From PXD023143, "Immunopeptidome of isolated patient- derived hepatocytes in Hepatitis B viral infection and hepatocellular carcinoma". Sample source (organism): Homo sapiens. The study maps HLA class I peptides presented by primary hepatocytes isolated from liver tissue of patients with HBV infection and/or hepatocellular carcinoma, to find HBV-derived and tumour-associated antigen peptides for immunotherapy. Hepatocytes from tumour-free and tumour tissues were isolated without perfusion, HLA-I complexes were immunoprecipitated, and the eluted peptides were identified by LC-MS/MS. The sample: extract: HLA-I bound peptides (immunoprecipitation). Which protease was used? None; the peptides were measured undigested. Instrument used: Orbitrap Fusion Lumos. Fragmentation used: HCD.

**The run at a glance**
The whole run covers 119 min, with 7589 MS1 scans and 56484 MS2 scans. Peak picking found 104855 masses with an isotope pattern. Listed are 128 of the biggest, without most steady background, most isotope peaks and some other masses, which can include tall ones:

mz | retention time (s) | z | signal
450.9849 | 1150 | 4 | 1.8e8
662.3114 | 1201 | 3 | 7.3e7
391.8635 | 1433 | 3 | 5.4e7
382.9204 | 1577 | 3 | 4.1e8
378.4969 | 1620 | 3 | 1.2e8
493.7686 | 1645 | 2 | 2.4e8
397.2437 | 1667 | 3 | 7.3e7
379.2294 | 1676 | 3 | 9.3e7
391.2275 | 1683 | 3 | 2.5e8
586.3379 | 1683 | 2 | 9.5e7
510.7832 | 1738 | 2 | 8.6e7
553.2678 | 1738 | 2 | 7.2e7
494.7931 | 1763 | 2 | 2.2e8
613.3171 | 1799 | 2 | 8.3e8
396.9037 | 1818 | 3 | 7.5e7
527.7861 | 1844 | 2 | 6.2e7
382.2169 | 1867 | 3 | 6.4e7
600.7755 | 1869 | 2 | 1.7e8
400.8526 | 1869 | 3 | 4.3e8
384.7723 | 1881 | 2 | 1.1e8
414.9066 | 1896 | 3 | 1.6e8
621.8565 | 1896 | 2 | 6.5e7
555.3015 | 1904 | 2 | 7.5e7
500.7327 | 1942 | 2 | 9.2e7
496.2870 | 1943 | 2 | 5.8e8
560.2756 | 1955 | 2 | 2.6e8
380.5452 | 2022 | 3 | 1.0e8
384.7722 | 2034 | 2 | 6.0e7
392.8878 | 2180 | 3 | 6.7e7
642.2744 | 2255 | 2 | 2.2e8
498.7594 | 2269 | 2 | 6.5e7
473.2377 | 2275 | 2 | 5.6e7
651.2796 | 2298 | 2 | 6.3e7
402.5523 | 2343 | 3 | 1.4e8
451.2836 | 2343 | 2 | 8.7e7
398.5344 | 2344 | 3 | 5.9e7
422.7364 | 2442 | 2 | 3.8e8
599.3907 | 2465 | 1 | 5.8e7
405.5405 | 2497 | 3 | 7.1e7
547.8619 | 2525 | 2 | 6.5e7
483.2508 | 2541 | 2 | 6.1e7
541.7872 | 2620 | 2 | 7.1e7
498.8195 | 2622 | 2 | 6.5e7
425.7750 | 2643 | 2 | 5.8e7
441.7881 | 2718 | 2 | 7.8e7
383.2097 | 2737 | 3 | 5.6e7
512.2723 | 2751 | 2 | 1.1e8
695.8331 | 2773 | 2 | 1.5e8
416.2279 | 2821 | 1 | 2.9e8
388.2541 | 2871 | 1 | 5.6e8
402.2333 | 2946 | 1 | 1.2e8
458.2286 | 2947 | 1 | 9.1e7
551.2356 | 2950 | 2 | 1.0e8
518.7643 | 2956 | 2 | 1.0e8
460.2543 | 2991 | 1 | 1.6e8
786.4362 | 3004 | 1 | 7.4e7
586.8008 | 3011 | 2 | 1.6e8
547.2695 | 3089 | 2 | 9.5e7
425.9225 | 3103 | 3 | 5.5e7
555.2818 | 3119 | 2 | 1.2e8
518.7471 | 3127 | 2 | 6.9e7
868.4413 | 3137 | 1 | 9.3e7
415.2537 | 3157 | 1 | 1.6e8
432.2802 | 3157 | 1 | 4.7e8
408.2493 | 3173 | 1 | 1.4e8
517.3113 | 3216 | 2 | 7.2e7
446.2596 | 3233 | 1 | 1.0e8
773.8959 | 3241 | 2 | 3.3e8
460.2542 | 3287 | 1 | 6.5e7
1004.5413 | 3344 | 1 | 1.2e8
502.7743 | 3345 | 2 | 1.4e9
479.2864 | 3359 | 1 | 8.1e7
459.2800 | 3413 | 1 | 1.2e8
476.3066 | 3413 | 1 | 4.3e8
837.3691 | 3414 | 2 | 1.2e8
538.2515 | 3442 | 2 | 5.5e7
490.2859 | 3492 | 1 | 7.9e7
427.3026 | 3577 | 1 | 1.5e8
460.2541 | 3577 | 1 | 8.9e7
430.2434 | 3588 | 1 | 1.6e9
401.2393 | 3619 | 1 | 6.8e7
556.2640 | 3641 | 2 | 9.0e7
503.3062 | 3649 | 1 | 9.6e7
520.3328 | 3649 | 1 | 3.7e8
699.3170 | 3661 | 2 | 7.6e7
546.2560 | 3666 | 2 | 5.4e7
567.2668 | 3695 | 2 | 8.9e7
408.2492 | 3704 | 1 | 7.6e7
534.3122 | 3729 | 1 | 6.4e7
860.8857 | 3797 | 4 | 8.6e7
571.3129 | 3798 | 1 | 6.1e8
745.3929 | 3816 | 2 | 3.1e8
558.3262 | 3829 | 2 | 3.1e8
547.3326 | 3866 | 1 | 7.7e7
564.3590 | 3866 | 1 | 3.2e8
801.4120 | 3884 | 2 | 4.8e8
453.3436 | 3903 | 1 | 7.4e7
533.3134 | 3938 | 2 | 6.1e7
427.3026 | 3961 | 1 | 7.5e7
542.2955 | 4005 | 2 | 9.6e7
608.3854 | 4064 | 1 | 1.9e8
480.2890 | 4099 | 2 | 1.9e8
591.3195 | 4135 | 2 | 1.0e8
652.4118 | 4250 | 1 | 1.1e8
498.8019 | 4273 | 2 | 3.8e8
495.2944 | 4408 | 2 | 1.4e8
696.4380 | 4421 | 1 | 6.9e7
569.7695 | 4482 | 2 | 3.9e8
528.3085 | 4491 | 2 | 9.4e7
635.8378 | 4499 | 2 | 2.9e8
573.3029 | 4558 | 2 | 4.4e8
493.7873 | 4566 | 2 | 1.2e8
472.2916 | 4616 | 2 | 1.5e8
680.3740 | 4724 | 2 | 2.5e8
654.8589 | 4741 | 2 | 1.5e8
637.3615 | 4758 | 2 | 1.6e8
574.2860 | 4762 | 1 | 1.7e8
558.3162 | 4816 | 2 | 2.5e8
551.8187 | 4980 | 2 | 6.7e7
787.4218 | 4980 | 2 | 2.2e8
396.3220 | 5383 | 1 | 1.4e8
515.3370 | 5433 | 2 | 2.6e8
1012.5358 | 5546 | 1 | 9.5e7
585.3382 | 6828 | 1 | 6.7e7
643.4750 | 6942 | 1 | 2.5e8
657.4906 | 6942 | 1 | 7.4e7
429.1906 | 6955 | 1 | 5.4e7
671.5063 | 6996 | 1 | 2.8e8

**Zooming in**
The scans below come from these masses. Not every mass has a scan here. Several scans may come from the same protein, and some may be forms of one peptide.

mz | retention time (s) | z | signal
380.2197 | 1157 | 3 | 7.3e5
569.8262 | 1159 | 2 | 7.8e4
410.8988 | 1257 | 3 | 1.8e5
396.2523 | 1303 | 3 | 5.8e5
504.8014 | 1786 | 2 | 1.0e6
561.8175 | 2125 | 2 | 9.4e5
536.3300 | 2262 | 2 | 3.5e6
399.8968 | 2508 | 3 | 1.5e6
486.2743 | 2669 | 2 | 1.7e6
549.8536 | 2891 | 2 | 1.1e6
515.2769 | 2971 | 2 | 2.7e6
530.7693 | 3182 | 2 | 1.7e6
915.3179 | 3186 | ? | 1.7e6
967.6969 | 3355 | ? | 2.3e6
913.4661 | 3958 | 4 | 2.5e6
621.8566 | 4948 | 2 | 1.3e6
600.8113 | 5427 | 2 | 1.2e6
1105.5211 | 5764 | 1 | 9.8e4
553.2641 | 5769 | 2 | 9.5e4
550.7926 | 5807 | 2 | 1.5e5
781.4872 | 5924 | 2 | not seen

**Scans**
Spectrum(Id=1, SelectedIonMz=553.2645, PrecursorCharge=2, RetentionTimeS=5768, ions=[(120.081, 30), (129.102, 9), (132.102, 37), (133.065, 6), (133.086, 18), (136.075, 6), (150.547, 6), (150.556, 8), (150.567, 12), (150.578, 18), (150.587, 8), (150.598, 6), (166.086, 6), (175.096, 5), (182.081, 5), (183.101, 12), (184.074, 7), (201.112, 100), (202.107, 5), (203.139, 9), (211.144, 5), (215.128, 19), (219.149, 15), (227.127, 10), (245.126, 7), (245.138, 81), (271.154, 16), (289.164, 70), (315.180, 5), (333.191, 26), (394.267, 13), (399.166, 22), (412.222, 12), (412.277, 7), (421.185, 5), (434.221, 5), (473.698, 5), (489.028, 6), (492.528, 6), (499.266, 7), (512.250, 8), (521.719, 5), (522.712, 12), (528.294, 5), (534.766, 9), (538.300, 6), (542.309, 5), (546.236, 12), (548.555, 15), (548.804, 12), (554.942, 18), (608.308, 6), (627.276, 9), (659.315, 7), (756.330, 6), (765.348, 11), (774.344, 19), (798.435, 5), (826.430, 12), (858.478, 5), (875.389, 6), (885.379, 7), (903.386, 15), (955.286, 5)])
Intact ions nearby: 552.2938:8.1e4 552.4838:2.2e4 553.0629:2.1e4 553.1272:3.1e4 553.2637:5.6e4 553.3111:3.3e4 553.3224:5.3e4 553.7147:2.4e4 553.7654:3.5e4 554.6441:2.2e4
Candidate sequences: {"FPWDIDEAL": "95%"}
Source protein: Katanin p60 ATPase-containing subunit A-like 1 (KATNAL1, Q9BW62) (or a close relative)
Peak annotations: 132.102 y1 | 120.081 imm. F | 774.344 b6 | 903.386 b7 | 546.236 b4 | 203.139 y2 | 245.126 b2 | 659.315 b5 | 885.379 b7-H2O | 875.389 a7 | 756.330 b6-H2O

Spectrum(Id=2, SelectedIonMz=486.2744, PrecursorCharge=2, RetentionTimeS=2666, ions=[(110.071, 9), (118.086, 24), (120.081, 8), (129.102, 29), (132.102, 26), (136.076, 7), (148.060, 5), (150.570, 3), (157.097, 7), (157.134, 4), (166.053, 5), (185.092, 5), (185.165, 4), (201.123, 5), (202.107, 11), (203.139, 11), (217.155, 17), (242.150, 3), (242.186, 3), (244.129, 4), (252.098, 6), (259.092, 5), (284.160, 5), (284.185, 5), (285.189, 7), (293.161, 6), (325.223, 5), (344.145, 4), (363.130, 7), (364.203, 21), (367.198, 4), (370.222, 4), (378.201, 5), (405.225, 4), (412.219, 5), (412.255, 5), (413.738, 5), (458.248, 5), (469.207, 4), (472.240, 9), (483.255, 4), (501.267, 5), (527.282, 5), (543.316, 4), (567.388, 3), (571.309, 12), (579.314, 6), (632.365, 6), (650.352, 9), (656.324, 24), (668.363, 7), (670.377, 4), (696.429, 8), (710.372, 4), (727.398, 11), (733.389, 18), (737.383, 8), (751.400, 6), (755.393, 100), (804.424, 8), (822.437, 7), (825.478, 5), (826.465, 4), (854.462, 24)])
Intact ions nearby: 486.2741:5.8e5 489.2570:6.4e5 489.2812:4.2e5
Candidate sequences: {"SPVKDEVVV": "99%"}
Source protein: Tissue alpha-L-fucosidase (FUCA1, P04066)
Peak annotations: 755.393 b7 | 854.462 b8 | 118.086 y1 | 656.324 b6 | 217.155 y2 | 727.398 a7 | 472.240 internal-VKDE | 737.383 b7-H2O | 668.363 internal-PVKDEV | 157.097 a2 | 412.255 b4 | 378.201 b7++ | 185.092 b2 | 527.282 b5 | 325.223 internal-PVK | 284.160 b3 | 826.465 a8 | 670.377 y6-H2O | 344.145 internal-DEV

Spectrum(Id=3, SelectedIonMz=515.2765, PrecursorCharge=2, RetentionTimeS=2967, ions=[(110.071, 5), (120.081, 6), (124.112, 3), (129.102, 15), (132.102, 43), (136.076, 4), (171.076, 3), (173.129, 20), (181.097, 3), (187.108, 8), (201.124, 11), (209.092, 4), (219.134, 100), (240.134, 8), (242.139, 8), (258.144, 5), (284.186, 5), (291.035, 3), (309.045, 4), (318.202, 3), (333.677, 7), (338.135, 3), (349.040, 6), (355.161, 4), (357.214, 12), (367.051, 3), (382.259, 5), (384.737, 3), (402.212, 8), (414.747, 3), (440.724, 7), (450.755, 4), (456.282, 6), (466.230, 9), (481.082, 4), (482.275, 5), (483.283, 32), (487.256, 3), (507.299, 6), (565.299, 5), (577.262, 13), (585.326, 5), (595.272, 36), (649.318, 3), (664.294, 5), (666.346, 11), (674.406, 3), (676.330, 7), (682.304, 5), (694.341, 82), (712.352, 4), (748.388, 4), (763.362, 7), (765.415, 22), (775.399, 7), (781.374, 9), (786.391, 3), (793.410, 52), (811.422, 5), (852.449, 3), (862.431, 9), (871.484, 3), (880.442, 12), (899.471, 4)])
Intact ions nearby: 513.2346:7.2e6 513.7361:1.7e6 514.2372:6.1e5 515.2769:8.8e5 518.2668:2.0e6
Candidate sequences: {"EPEKEVVSL": "99%"}
Source protein: Apoptosis-stimulating of p53 protein 2 (TP53BP2, Q13625)
Peak annotations: 219.134 y2 | 694.341 b6-H2O | 793.410 b7-H2O | 132.102 y1 | 595.272 b5-H2O | 357.214 internal-KEV | 880.442 b8-H2O | 201.124 y2-H2O | 466.230 b4-H2O | 187.108 internal-VS | 240.134 internal-EK-H2O | 440.724 b8-H2O++ | 456.282 internal-KEVV | 811.422 b7 | 258.144 internal-EK | 712.352 b6 | 209.092 b2-H2O | 450.755 y8++ | 318.202 y3 | 674.406 y6 | 338.135 b3-H2O

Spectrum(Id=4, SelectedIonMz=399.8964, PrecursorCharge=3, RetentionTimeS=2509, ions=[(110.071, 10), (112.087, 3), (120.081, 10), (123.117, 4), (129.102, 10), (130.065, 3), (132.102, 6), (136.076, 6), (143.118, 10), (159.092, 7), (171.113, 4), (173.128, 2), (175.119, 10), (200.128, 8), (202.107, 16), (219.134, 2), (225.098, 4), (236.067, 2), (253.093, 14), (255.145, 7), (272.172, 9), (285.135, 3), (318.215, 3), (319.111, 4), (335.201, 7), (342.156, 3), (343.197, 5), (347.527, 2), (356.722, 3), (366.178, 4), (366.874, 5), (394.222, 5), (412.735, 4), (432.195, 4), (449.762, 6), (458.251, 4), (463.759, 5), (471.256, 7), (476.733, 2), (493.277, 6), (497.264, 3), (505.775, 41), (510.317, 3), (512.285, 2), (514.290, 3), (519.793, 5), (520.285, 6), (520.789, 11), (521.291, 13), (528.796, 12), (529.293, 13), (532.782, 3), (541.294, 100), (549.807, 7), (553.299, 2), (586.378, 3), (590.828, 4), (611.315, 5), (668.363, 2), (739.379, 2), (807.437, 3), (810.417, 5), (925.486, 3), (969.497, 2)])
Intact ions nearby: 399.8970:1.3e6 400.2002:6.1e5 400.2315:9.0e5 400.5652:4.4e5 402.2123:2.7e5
Candidate sequences: {"VAWRRAWPR": "99%"}
Source protein: Mitochondrial amidoxime reducing component 2 (MTARC2, Q969Z3)
Peak annotations: 541.294 y8-NH3++ | 505.775 y7-NH3++ | 529.293 y4 | 175.119 y1 | 143.118 a2 | 272.172 y2 | 549.807 y8++ | 255.145 y2-NH3 | 159.092 imm. W | 335.201 b5++ | 463.759 b7++ | 366.874 y8+++ | 343.197 y5++ | 394.222 precursor-NH3+++ | 412.735 y6-NH3++ | 171.113 b2 | 458.251 y3 | 112.087 imm. R-NH3 | 514.290 y7++ | 668.363 y5-NH3 | 512.285 b8++

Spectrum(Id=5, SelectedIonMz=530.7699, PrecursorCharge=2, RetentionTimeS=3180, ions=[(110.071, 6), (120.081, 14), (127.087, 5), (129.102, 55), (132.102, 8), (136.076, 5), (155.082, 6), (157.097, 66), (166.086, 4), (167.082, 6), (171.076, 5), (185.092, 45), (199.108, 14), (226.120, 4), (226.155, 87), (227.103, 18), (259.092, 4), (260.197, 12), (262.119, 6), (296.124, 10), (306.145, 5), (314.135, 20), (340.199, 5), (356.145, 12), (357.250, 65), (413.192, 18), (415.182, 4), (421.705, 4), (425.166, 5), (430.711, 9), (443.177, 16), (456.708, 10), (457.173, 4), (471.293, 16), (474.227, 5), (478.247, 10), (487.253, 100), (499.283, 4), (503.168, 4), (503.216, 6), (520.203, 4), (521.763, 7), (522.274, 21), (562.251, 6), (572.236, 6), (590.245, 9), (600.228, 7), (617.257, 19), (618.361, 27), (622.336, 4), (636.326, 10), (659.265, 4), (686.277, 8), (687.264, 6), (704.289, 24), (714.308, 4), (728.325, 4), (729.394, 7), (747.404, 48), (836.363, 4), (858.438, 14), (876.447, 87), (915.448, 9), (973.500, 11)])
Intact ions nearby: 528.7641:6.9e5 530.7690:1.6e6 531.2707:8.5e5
Candidate sequences: {"SPEEFNPKL": "99%"}
Source protein: TBC1 domain family member 9 (TBC1D9, Q6ZT07)
Peak annotations: 487.253 y8++ | 226.155 internal-PK | 876.447 y7 | 157.097 a2 | 357.250 y3 | 747.404 y6 | 185.092 b2 | 618.361 y5 | 704.289 b6 | 314.135 b3 | 617.257 internal-PEEFN | 227.103 internal-PE | 443.177 b4 | 471.293 y4 | 120.081 imm. F | 199.108 internal-PE-CO | 858.438 y7-H2O | 356.145 internal-PEE | 260.197 y2 | 973.500 y8 | 296.124 b3-H2O | 456.708 b8-NH3++ | 478.247 y8-H2O++ | 590.245 b5 | 686.277 b6-H2O | 132.102 y1 | 729.394 y6-H2O | 521.763 precursor-H2O++ | 262.119 internal-FN | 687.264 b6-NH3 | 167.082 b2-H2O | 503.216 internal-PEEF | 562.251 a5 | 572.236 b5-H2O | 340.199 internal-NPK | 425.166 b4-H2O | 415.182 a4 | 520.203 internal-EEFN | 714.308 internal-PEEFNP | 259.092 internal-EE

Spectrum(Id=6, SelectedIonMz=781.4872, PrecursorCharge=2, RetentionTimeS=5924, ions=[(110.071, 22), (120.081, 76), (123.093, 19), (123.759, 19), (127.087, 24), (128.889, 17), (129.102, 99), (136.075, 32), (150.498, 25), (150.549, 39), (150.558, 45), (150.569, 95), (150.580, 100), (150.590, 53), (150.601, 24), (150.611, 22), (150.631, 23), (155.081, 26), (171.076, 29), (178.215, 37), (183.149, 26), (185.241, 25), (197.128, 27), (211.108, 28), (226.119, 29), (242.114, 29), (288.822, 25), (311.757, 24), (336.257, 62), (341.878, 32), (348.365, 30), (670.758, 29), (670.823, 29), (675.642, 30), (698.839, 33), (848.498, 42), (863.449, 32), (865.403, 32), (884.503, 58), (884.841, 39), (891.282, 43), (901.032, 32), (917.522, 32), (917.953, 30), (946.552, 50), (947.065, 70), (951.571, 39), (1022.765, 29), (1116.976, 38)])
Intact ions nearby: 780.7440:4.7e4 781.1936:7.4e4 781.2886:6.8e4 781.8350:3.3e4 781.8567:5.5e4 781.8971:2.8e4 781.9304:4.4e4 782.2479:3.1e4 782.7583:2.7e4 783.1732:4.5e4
Candidate sequences: no reliable match

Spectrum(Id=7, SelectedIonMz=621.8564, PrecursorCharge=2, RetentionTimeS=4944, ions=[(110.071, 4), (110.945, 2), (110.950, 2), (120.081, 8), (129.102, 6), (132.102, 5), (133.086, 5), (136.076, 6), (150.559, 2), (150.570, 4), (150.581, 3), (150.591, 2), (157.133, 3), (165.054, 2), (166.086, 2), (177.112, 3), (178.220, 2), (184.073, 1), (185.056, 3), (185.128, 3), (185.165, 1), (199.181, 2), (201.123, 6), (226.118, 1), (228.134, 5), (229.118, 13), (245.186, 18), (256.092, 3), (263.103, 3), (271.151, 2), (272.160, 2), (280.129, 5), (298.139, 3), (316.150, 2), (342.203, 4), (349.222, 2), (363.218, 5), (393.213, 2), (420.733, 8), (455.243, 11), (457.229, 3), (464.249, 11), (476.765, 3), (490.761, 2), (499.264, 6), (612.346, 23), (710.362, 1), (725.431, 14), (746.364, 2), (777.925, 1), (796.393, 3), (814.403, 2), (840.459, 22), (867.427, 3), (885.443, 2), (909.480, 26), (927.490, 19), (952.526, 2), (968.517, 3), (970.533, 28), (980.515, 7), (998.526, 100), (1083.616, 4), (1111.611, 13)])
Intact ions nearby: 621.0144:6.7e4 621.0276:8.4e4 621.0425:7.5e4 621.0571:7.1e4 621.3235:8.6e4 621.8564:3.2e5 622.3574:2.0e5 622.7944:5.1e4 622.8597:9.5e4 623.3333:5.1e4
Candidate sequences: {"NRIDILDSALL": "99%"}
Source protein: 26S proteasome regulatory subunit 8 (PSMC5, P62195)
Peak annotations: 998.526 b9 | 970.533 a9 | 909.480 b8-H2O | 612.346 b5 | 840.459 b7 | 927.490 b8 | 245.186 y2 | 725.431 b6 | 229.118 internal-ID | 1111.611 b10 | 464.249 b8++ | 455.243 b8-H2O++ | 420.733 b7++ | 980.515 b9-H2O | 201.123 internal-ID-CO | 499.264 b4 | 363.218 b6++ | 132.102 y1 | 1083.616 a10 | 342.203 internal-IDI | 457.229 internal-DILD | 298.139 internal-LDS-H2O | 157.133 internal-AL-CO | 185.128 internal-AL | 271.151 b2 | 490.761 b9-H2O++ | 316.150 internal-LDS | 272.160 internal-SAL

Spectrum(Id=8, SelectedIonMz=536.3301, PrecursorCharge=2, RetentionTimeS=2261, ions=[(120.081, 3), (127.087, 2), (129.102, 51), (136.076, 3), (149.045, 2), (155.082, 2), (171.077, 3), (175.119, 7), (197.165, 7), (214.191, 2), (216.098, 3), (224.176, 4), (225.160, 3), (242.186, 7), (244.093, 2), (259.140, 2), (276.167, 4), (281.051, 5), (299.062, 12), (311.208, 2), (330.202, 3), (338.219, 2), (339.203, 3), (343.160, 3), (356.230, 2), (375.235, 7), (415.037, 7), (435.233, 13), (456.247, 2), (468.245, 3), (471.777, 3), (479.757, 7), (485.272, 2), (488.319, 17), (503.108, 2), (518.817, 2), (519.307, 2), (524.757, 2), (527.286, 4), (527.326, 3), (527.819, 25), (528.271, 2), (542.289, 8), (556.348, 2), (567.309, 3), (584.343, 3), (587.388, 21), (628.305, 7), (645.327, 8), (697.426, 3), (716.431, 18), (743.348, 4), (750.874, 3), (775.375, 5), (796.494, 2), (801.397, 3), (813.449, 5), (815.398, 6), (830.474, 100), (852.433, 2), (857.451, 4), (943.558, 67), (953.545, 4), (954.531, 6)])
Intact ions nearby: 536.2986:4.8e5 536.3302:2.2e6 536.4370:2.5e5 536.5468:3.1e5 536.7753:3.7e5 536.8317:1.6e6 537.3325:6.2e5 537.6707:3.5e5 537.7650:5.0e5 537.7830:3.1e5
Candidate sequences: {"KLNEVIVTR": "99%"}
Source protein: Solute carrier family 12 member 4 (SLC12A4, Q9UP95)
Peak annotations: 830.474 y7 | 943.558 y8 | 527.819 precursor-NH3++ | 587.388 y5 | 716.431 y6 | 488.319 y4 | 375.235 y3 | 242.186 b2 | 175.119 y1 | 813.449 y7-NH3 | 224.176 b2-H2O | 276.167 y2 | 527.326 precursor-H2O++ | 468.245 b4-NH3 | 343.160 internal-NEV | 216.098 internal-NE-CO | 567.309 b5-NH3 | 584.343 b5 | 697.426 b6 | 225.160 b2-NH3 | 339.203 b3-NH3 | 259.140 y2-NH3 | 356.230 b3 | 456.247 internal-LNEV | 485.272 b4 | 338.219 b3-H2O | 244.093 internal-NE | 556.348 a5 | 214.191 a2 | 796.494 b7

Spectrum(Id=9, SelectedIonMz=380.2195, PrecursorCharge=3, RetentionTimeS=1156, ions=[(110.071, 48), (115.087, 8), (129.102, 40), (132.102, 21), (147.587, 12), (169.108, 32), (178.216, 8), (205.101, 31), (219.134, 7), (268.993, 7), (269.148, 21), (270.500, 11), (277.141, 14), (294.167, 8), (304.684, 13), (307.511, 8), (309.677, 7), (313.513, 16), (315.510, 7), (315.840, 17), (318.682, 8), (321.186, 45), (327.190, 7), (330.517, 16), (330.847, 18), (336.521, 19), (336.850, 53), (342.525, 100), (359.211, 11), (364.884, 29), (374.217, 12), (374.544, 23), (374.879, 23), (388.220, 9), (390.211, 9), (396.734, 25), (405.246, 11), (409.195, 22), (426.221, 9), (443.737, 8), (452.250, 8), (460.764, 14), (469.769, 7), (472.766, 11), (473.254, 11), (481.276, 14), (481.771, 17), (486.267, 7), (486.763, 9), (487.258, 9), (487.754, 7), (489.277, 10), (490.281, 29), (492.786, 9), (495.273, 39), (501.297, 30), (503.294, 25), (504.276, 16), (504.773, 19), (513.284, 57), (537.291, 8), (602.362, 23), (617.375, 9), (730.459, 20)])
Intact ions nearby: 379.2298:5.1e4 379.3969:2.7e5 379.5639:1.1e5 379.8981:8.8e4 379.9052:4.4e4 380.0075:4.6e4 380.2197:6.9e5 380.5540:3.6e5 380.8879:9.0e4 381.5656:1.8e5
Candidate sequences: {"HRDKVRQSL": "99%"}
Source protein: WD repeat-containing protein 46 (WDR46, O15213)
Peak annotations: 110.071 imm. H | 495.273 b8-H2O++ | 205.101 b3++ | 501.297 y8++ | 396.734 b6++ | 503.294 y4 | 374.879 precursor-NH3+++ iso1 | 374.544 precursor-NH3+++ | 602.362 y5 | 409.195 b3 | 132.102 y1 | 269.148 b4++ | 730.459 y6 | 504.773 b8++ iso1 | 504.276 b8++ | 460.764 b7++ | 277.141 b2-NH3 | 374.217 precursor-H2O+++ | 147.587 b2++ | 492.786 y8-NH3++ | 388.220 b6-NH3++ | 294.167 b2 | 537.291 b4 | 452.250 b7-NH3++ | 318.682 b5++ | 309.677 b5-H2O++ | 486.267 y4-NH3 | 219.134 y2

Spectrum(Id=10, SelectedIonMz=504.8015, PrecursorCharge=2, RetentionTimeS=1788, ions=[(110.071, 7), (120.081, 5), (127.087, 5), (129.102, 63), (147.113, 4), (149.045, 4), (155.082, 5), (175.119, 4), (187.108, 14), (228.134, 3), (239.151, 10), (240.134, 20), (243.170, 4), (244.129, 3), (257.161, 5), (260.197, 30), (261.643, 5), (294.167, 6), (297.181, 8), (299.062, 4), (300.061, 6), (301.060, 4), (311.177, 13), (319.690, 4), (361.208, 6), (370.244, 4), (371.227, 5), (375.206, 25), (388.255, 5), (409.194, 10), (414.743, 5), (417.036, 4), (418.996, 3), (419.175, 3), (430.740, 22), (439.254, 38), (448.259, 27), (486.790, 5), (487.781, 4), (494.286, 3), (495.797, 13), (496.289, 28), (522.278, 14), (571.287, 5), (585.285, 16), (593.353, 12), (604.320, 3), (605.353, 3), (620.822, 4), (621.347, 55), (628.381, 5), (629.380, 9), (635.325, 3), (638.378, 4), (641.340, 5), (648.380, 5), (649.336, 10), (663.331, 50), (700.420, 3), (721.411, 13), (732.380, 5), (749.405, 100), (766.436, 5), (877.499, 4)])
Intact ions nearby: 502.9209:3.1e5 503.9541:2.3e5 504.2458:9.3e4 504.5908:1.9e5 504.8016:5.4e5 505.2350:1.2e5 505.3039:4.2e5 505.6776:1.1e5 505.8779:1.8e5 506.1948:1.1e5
Candidate sequences: {"HRDIVQKL": "99%"}
Source protein: Scaffold protein ILK (ILK, Q13418)
Peak annotations: 749.405 b6 | 621.347 b5 | 439.254 b7++ | 260.197 y2 | 496.289 precursor-NH3++ | 375.206 b6++ | 430.740 b7-NH3++ | 522.278 b4 | 721.411 a6 | 495.797 precursor-H2O++ | 311.177 b5++ | 593.353 a5 | 409.194 b3 | 110.071 imm. H | 294.167 b2 | 261.643 b4++ | 371.227 y3-NH3 | 388.255 y3 | 257.161 internal-QK | 732.380 b6-NH3 | 370.244 y3-H2O | 243.170 y2-NH3 | 877.499 b7 | 494.286 a4 | 604.320 b5-NH3 | 228.134 internal-VQ

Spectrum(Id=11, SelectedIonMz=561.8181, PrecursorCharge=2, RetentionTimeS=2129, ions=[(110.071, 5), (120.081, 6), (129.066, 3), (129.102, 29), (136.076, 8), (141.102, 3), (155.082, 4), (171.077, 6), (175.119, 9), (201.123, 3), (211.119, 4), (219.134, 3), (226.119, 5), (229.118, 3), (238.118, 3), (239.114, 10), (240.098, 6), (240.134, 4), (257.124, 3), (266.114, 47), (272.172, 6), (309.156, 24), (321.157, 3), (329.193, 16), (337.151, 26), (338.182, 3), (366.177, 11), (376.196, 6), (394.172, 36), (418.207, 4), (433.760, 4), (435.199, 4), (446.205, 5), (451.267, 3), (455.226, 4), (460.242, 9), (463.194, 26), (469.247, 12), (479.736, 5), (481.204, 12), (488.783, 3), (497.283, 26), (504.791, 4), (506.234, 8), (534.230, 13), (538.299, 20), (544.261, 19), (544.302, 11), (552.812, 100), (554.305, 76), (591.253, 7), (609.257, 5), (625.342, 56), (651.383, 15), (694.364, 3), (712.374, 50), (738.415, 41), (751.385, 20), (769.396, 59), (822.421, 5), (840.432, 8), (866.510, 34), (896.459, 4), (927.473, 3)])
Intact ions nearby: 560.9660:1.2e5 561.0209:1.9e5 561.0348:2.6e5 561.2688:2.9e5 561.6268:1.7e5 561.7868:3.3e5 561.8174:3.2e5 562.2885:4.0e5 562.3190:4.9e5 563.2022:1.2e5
Candidate sequences: {"QQKSISLYR": "99%"}
Source protein: Transmembrane protein 131 (TMEM131, Q92545)
Peak annotations: 552.812 precursor-H2O++ | 738.415 y6 | 866.510 y7 | 538.299 y4 | 651.383 y5 | 239.114 b2-H2O | 175.119 y1 | 136.076 imm. Y | 240.098 b2-NH3 | 455.226 b4-NH3 | 433.760 y7++ | 338.182 y2 | 257.124 b2 | 488.783 y8-H2O++ | 451.267 y3 | 321.157 y2-NH3

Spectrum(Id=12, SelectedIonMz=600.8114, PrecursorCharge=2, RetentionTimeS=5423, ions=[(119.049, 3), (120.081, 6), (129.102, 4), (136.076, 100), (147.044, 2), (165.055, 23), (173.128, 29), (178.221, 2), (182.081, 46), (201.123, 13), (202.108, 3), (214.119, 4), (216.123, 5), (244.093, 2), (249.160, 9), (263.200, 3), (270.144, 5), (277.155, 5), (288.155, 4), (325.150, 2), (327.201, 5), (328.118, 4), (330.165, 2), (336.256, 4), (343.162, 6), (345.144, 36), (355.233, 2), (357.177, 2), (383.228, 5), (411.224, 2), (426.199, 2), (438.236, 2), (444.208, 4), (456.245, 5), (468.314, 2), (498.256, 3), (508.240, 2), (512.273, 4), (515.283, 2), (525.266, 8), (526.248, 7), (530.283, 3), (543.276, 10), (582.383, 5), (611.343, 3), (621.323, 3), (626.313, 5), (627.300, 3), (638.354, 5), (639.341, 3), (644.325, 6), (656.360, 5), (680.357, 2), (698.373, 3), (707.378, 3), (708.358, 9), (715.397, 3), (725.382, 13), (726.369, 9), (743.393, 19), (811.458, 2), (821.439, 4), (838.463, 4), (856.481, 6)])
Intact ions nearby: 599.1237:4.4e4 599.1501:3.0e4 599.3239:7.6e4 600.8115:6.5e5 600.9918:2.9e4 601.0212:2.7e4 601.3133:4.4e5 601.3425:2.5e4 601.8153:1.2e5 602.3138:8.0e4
Candidate sequences: {"SLSLENVLYY": "99%"}
Source protein: Sortilin-related receptor (SORL1, Q92673)
Peak annotations: 136.076 imm. Y | 182.081 y1 | 345.144 y2 | 173.128 a2 | 743.393 b7 | 725.382 b7-H2O | 201.123 b2 | 249.160 internal-LY-CO | 726.369 b7-NH3 | 343.162 internal-ENV | 644.325 b6 | 856.481 b8 | 327.201 internal-NVL | 626.313 b6-H2O | 383.228 b4-H2O | 456.245 internal-LENV | 277.155 internal-LY | 270.144 b3-H2O | 288.155 b3 | 512.273 b5-H2O | 214.119 internal-NV | 838.463 b8-H2O | 444.208 internal-SLEN | 715.397 a7 | 627.300 b6-NH3 | 530.283 b5 | 244.093 internal-EN | 325.150 internal-ENV-H2O | 330.165 internal-SLE | 357.177 internal-LEN

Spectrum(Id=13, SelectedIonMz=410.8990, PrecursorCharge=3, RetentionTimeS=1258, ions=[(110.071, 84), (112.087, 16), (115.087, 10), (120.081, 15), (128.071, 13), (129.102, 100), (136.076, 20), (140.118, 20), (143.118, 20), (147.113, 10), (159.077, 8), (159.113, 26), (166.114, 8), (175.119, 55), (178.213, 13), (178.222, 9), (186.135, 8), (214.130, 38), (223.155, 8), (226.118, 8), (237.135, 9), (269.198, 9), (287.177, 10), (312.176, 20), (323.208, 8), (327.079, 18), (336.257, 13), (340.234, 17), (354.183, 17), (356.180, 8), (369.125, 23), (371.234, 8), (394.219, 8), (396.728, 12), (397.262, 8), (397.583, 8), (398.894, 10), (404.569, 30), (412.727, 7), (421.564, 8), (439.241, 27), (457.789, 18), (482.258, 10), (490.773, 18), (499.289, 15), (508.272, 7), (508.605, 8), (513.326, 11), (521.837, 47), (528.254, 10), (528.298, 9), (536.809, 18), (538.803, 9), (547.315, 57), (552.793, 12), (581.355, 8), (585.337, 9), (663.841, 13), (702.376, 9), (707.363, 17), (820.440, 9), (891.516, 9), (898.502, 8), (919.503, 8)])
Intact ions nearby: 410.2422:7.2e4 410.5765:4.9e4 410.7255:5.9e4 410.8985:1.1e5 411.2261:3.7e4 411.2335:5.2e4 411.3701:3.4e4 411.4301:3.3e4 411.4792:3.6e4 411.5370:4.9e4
Candidate sequences: {"HLRENGIVHR": "99%"}
Source protein: Inhibitor of nuclear factor kappa-B kinase subunit epsilon (IKBKE, Q14164) (or a close relative)
Peak annotations: 110.071 imm. H | 547.315 y9++ | 175.119 y1 | 312.176 y2 | 490.773 y8++ | 707.363 b6 | 354.183 b6++ | 112.087 imm. R-NH3 | 482.258 y8-NH3++ | 538.803 y9-NH3++ | 820.440 b7 | 891.516 a8 | 223.155 a2 | 919.503 b8 | 394.219 y3-NH3 | 581.355 y5 | 412.727 y7++

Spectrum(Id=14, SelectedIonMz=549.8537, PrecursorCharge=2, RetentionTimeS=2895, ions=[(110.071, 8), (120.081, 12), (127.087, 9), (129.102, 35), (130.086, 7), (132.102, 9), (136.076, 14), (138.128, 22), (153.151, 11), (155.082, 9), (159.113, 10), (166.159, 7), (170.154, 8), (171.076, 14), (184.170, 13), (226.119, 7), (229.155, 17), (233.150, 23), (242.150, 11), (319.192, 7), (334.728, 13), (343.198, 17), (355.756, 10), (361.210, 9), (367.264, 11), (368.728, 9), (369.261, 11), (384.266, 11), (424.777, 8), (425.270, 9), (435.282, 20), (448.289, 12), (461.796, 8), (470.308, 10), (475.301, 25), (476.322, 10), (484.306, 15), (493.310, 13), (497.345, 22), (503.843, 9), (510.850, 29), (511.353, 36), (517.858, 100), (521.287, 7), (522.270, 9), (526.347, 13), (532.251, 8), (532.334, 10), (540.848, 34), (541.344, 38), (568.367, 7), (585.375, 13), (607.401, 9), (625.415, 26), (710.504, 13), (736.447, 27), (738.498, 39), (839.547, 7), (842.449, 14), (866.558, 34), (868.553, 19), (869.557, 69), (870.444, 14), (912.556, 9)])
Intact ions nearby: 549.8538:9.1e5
Candidate sequences: {"QRLKVIQTL": "98%"}
Source protein: TBC1 domain family member 9 (TBC1D9, Q6ZT07)
Peak annotations: 738.498 b6 | 541.344 precursor-NH3++ | 540.848 precursor-H2O++ | 866.558 b7 | 625.415 b5 | 475.301 b8-H2O++ | 233.150 y2 | 343.198 y3-H2O | 484.306 b8++ | 526.347 b4 | 710.504 a6 | 425.270 b7-NH3++ | 132.102 y1 | 361.210 y3 | 607.401 b5-H2O | 424.777 b7-H2O++

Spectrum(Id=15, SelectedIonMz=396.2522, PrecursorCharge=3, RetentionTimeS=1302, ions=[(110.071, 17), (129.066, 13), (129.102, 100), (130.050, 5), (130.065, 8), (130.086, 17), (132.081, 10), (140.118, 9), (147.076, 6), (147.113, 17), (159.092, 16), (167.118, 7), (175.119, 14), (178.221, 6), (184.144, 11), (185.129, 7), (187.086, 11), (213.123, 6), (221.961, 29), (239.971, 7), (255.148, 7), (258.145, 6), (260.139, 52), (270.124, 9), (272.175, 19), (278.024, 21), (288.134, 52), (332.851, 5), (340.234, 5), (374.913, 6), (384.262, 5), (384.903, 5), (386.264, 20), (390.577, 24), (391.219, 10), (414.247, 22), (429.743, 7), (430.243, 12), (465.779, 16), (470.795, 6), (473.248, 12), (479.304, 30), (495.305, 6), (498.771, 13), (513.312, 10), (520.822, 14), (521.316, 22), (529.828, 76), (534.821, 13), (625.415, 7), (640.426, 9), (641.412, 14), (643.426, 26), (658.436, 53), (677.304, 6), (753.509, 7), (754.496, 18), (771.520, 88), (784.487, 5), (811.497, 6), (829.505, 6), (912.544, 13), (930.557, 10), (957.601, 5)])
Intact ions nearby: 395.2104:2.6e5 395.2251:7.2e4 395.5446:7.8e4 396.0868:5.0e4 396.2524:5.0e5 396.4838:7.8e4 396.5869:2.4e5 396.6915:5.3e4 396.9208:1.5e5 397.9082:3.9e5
Candidate sequences: {"KTWIKRVQK": "99%"}
Source protein: Reticulocalbin-1 (RCN1, Q15293)
Peak annotations: 129.102 y1-H2O | 771.520 y6 | 529.828 y8++ | 658.436 y5 | 260.139 internal-TW-CO | 288.134 internal-TW | 479.304 y7++ | 390.577 precursor-NH3+++ | 521.316 y8-NH3++ | 386.264 y6++ | 754.496 y6-NH3 | 147.113 y1 | 130.086 y1-NH3 | 159.092 imm. W | 641.412 y5-NH3 | 520.822 b8++ | 513.312 y4-NH3 | 270.124 internal-TW-H2O | 213.123 b2-NH3 | 258.145 y2-NH3 | 470.795 y7-NH3++ | 957.601 y7

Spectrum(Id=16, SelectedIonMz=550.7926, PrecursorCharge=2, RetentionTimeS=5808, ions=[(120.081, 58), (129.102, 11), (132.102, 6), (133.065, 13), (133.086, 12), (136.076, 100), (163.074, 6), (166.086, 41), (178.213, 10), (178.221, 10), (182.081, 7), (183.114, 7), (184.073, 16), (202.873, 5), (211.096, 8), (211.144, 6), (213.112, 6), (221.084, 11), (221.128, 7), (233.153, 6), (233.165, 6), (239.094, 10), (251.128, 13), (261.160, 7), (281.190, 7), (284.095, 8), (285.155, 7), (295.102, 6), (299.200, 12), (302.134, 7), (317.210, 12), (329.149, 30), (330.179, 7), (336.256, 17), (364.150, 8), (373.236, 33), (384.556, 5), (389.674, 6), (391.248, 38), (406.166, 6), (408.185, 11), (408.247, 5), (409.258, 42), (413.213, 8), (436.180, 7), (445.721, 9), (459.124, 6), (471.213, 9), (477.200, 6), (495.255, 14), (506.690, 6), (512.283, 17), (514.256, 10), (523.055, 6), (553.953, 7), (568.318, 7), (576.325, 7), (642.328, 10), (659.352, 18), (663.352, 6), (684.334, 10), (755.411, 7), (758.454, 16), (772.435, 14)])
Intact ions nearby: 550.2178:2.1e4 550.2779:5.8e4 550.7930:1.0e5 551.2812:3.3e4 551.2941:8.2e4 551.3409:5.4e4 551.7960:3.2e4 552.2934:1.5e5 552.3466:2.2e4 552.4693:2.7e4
Candidate sequences: {"QVGQVFLYF": "99%"}
Source protein: Lipase maturation factor 2 (LMF2, Q9BU23)
Peak annotations: 136.076 imm. Y | 120.081 imm. F | 166.086 y1 | 329.149 y2 | 659.352 b6 | 512.283 b5 | 772.435 b7 | 495.255 b5-NH3 | 642.328 b6-NH3 | 413.213 b4 | 285.155 b3 | 755.411 b7-NH3

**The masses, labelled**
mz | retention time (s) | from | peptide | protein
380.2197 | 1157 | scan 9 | HRDKVRQSL | WDR46
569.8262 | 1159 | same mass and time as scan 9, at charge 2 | HRDKVRQSL | WDR46
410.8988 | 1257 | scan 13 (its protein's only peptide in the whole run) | HLRENGIVHR | IKBKE (or a close relative) (rests on one peptide)
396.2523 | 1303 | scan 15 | KTWIKRVQK | RCN1
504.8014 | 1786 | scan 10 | HRDIVQKL | ILK
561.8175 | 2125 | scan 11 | QQKSISLYR | TMEM131
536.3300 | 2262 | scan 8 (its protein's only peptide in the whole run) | KLNEVIVTR | SLC12A4 (rests on one peptide)
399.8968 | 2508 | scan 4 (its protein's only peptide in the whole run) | VAWRRAWPR | MTARC2 (rests on one peptide)
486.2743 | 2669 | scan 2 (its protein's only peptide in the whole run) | SPVKDEVVV | FUCA1 (rests on one peptide)
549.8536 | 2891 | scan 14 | QRLKVIQTL | TBC1D9
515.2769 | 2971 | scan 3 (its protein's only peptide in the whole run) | EPEKEVVSL | TP53BP2 (rests on one peptide)
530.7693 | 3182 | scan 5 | SPEEFNPKL | TBC1D9
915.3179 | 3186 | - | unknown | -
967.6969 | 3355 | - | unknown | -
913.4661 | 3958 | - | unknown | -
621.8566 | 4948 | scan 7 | NRIDILDSALL | PSMC5
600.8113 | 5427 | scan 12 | SLSLENVLYY | SORL1
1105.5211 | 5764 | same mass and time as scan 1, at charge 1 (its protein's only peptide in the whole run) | FPWDIDEAL | KATNAL1 (or a close relative) (rests on one peptide)
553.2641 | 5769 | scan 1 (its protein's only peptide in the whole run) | FPWDIDEAL | KATNAL1 (or a close relative) (rests on one peptide)
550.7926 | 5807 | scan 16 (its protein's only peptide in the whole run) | QVGQVFLYF | LMF2 (rests on one peptide)
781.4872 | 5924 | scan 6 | unknown | -

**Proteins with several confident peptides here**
- Scans 5 and 14: 2 peptides of TBC1 domain family member 9 (TBC1D9, Q6ZT07). These scans cover residues 471-479 and 796-804 of its 1266 residues.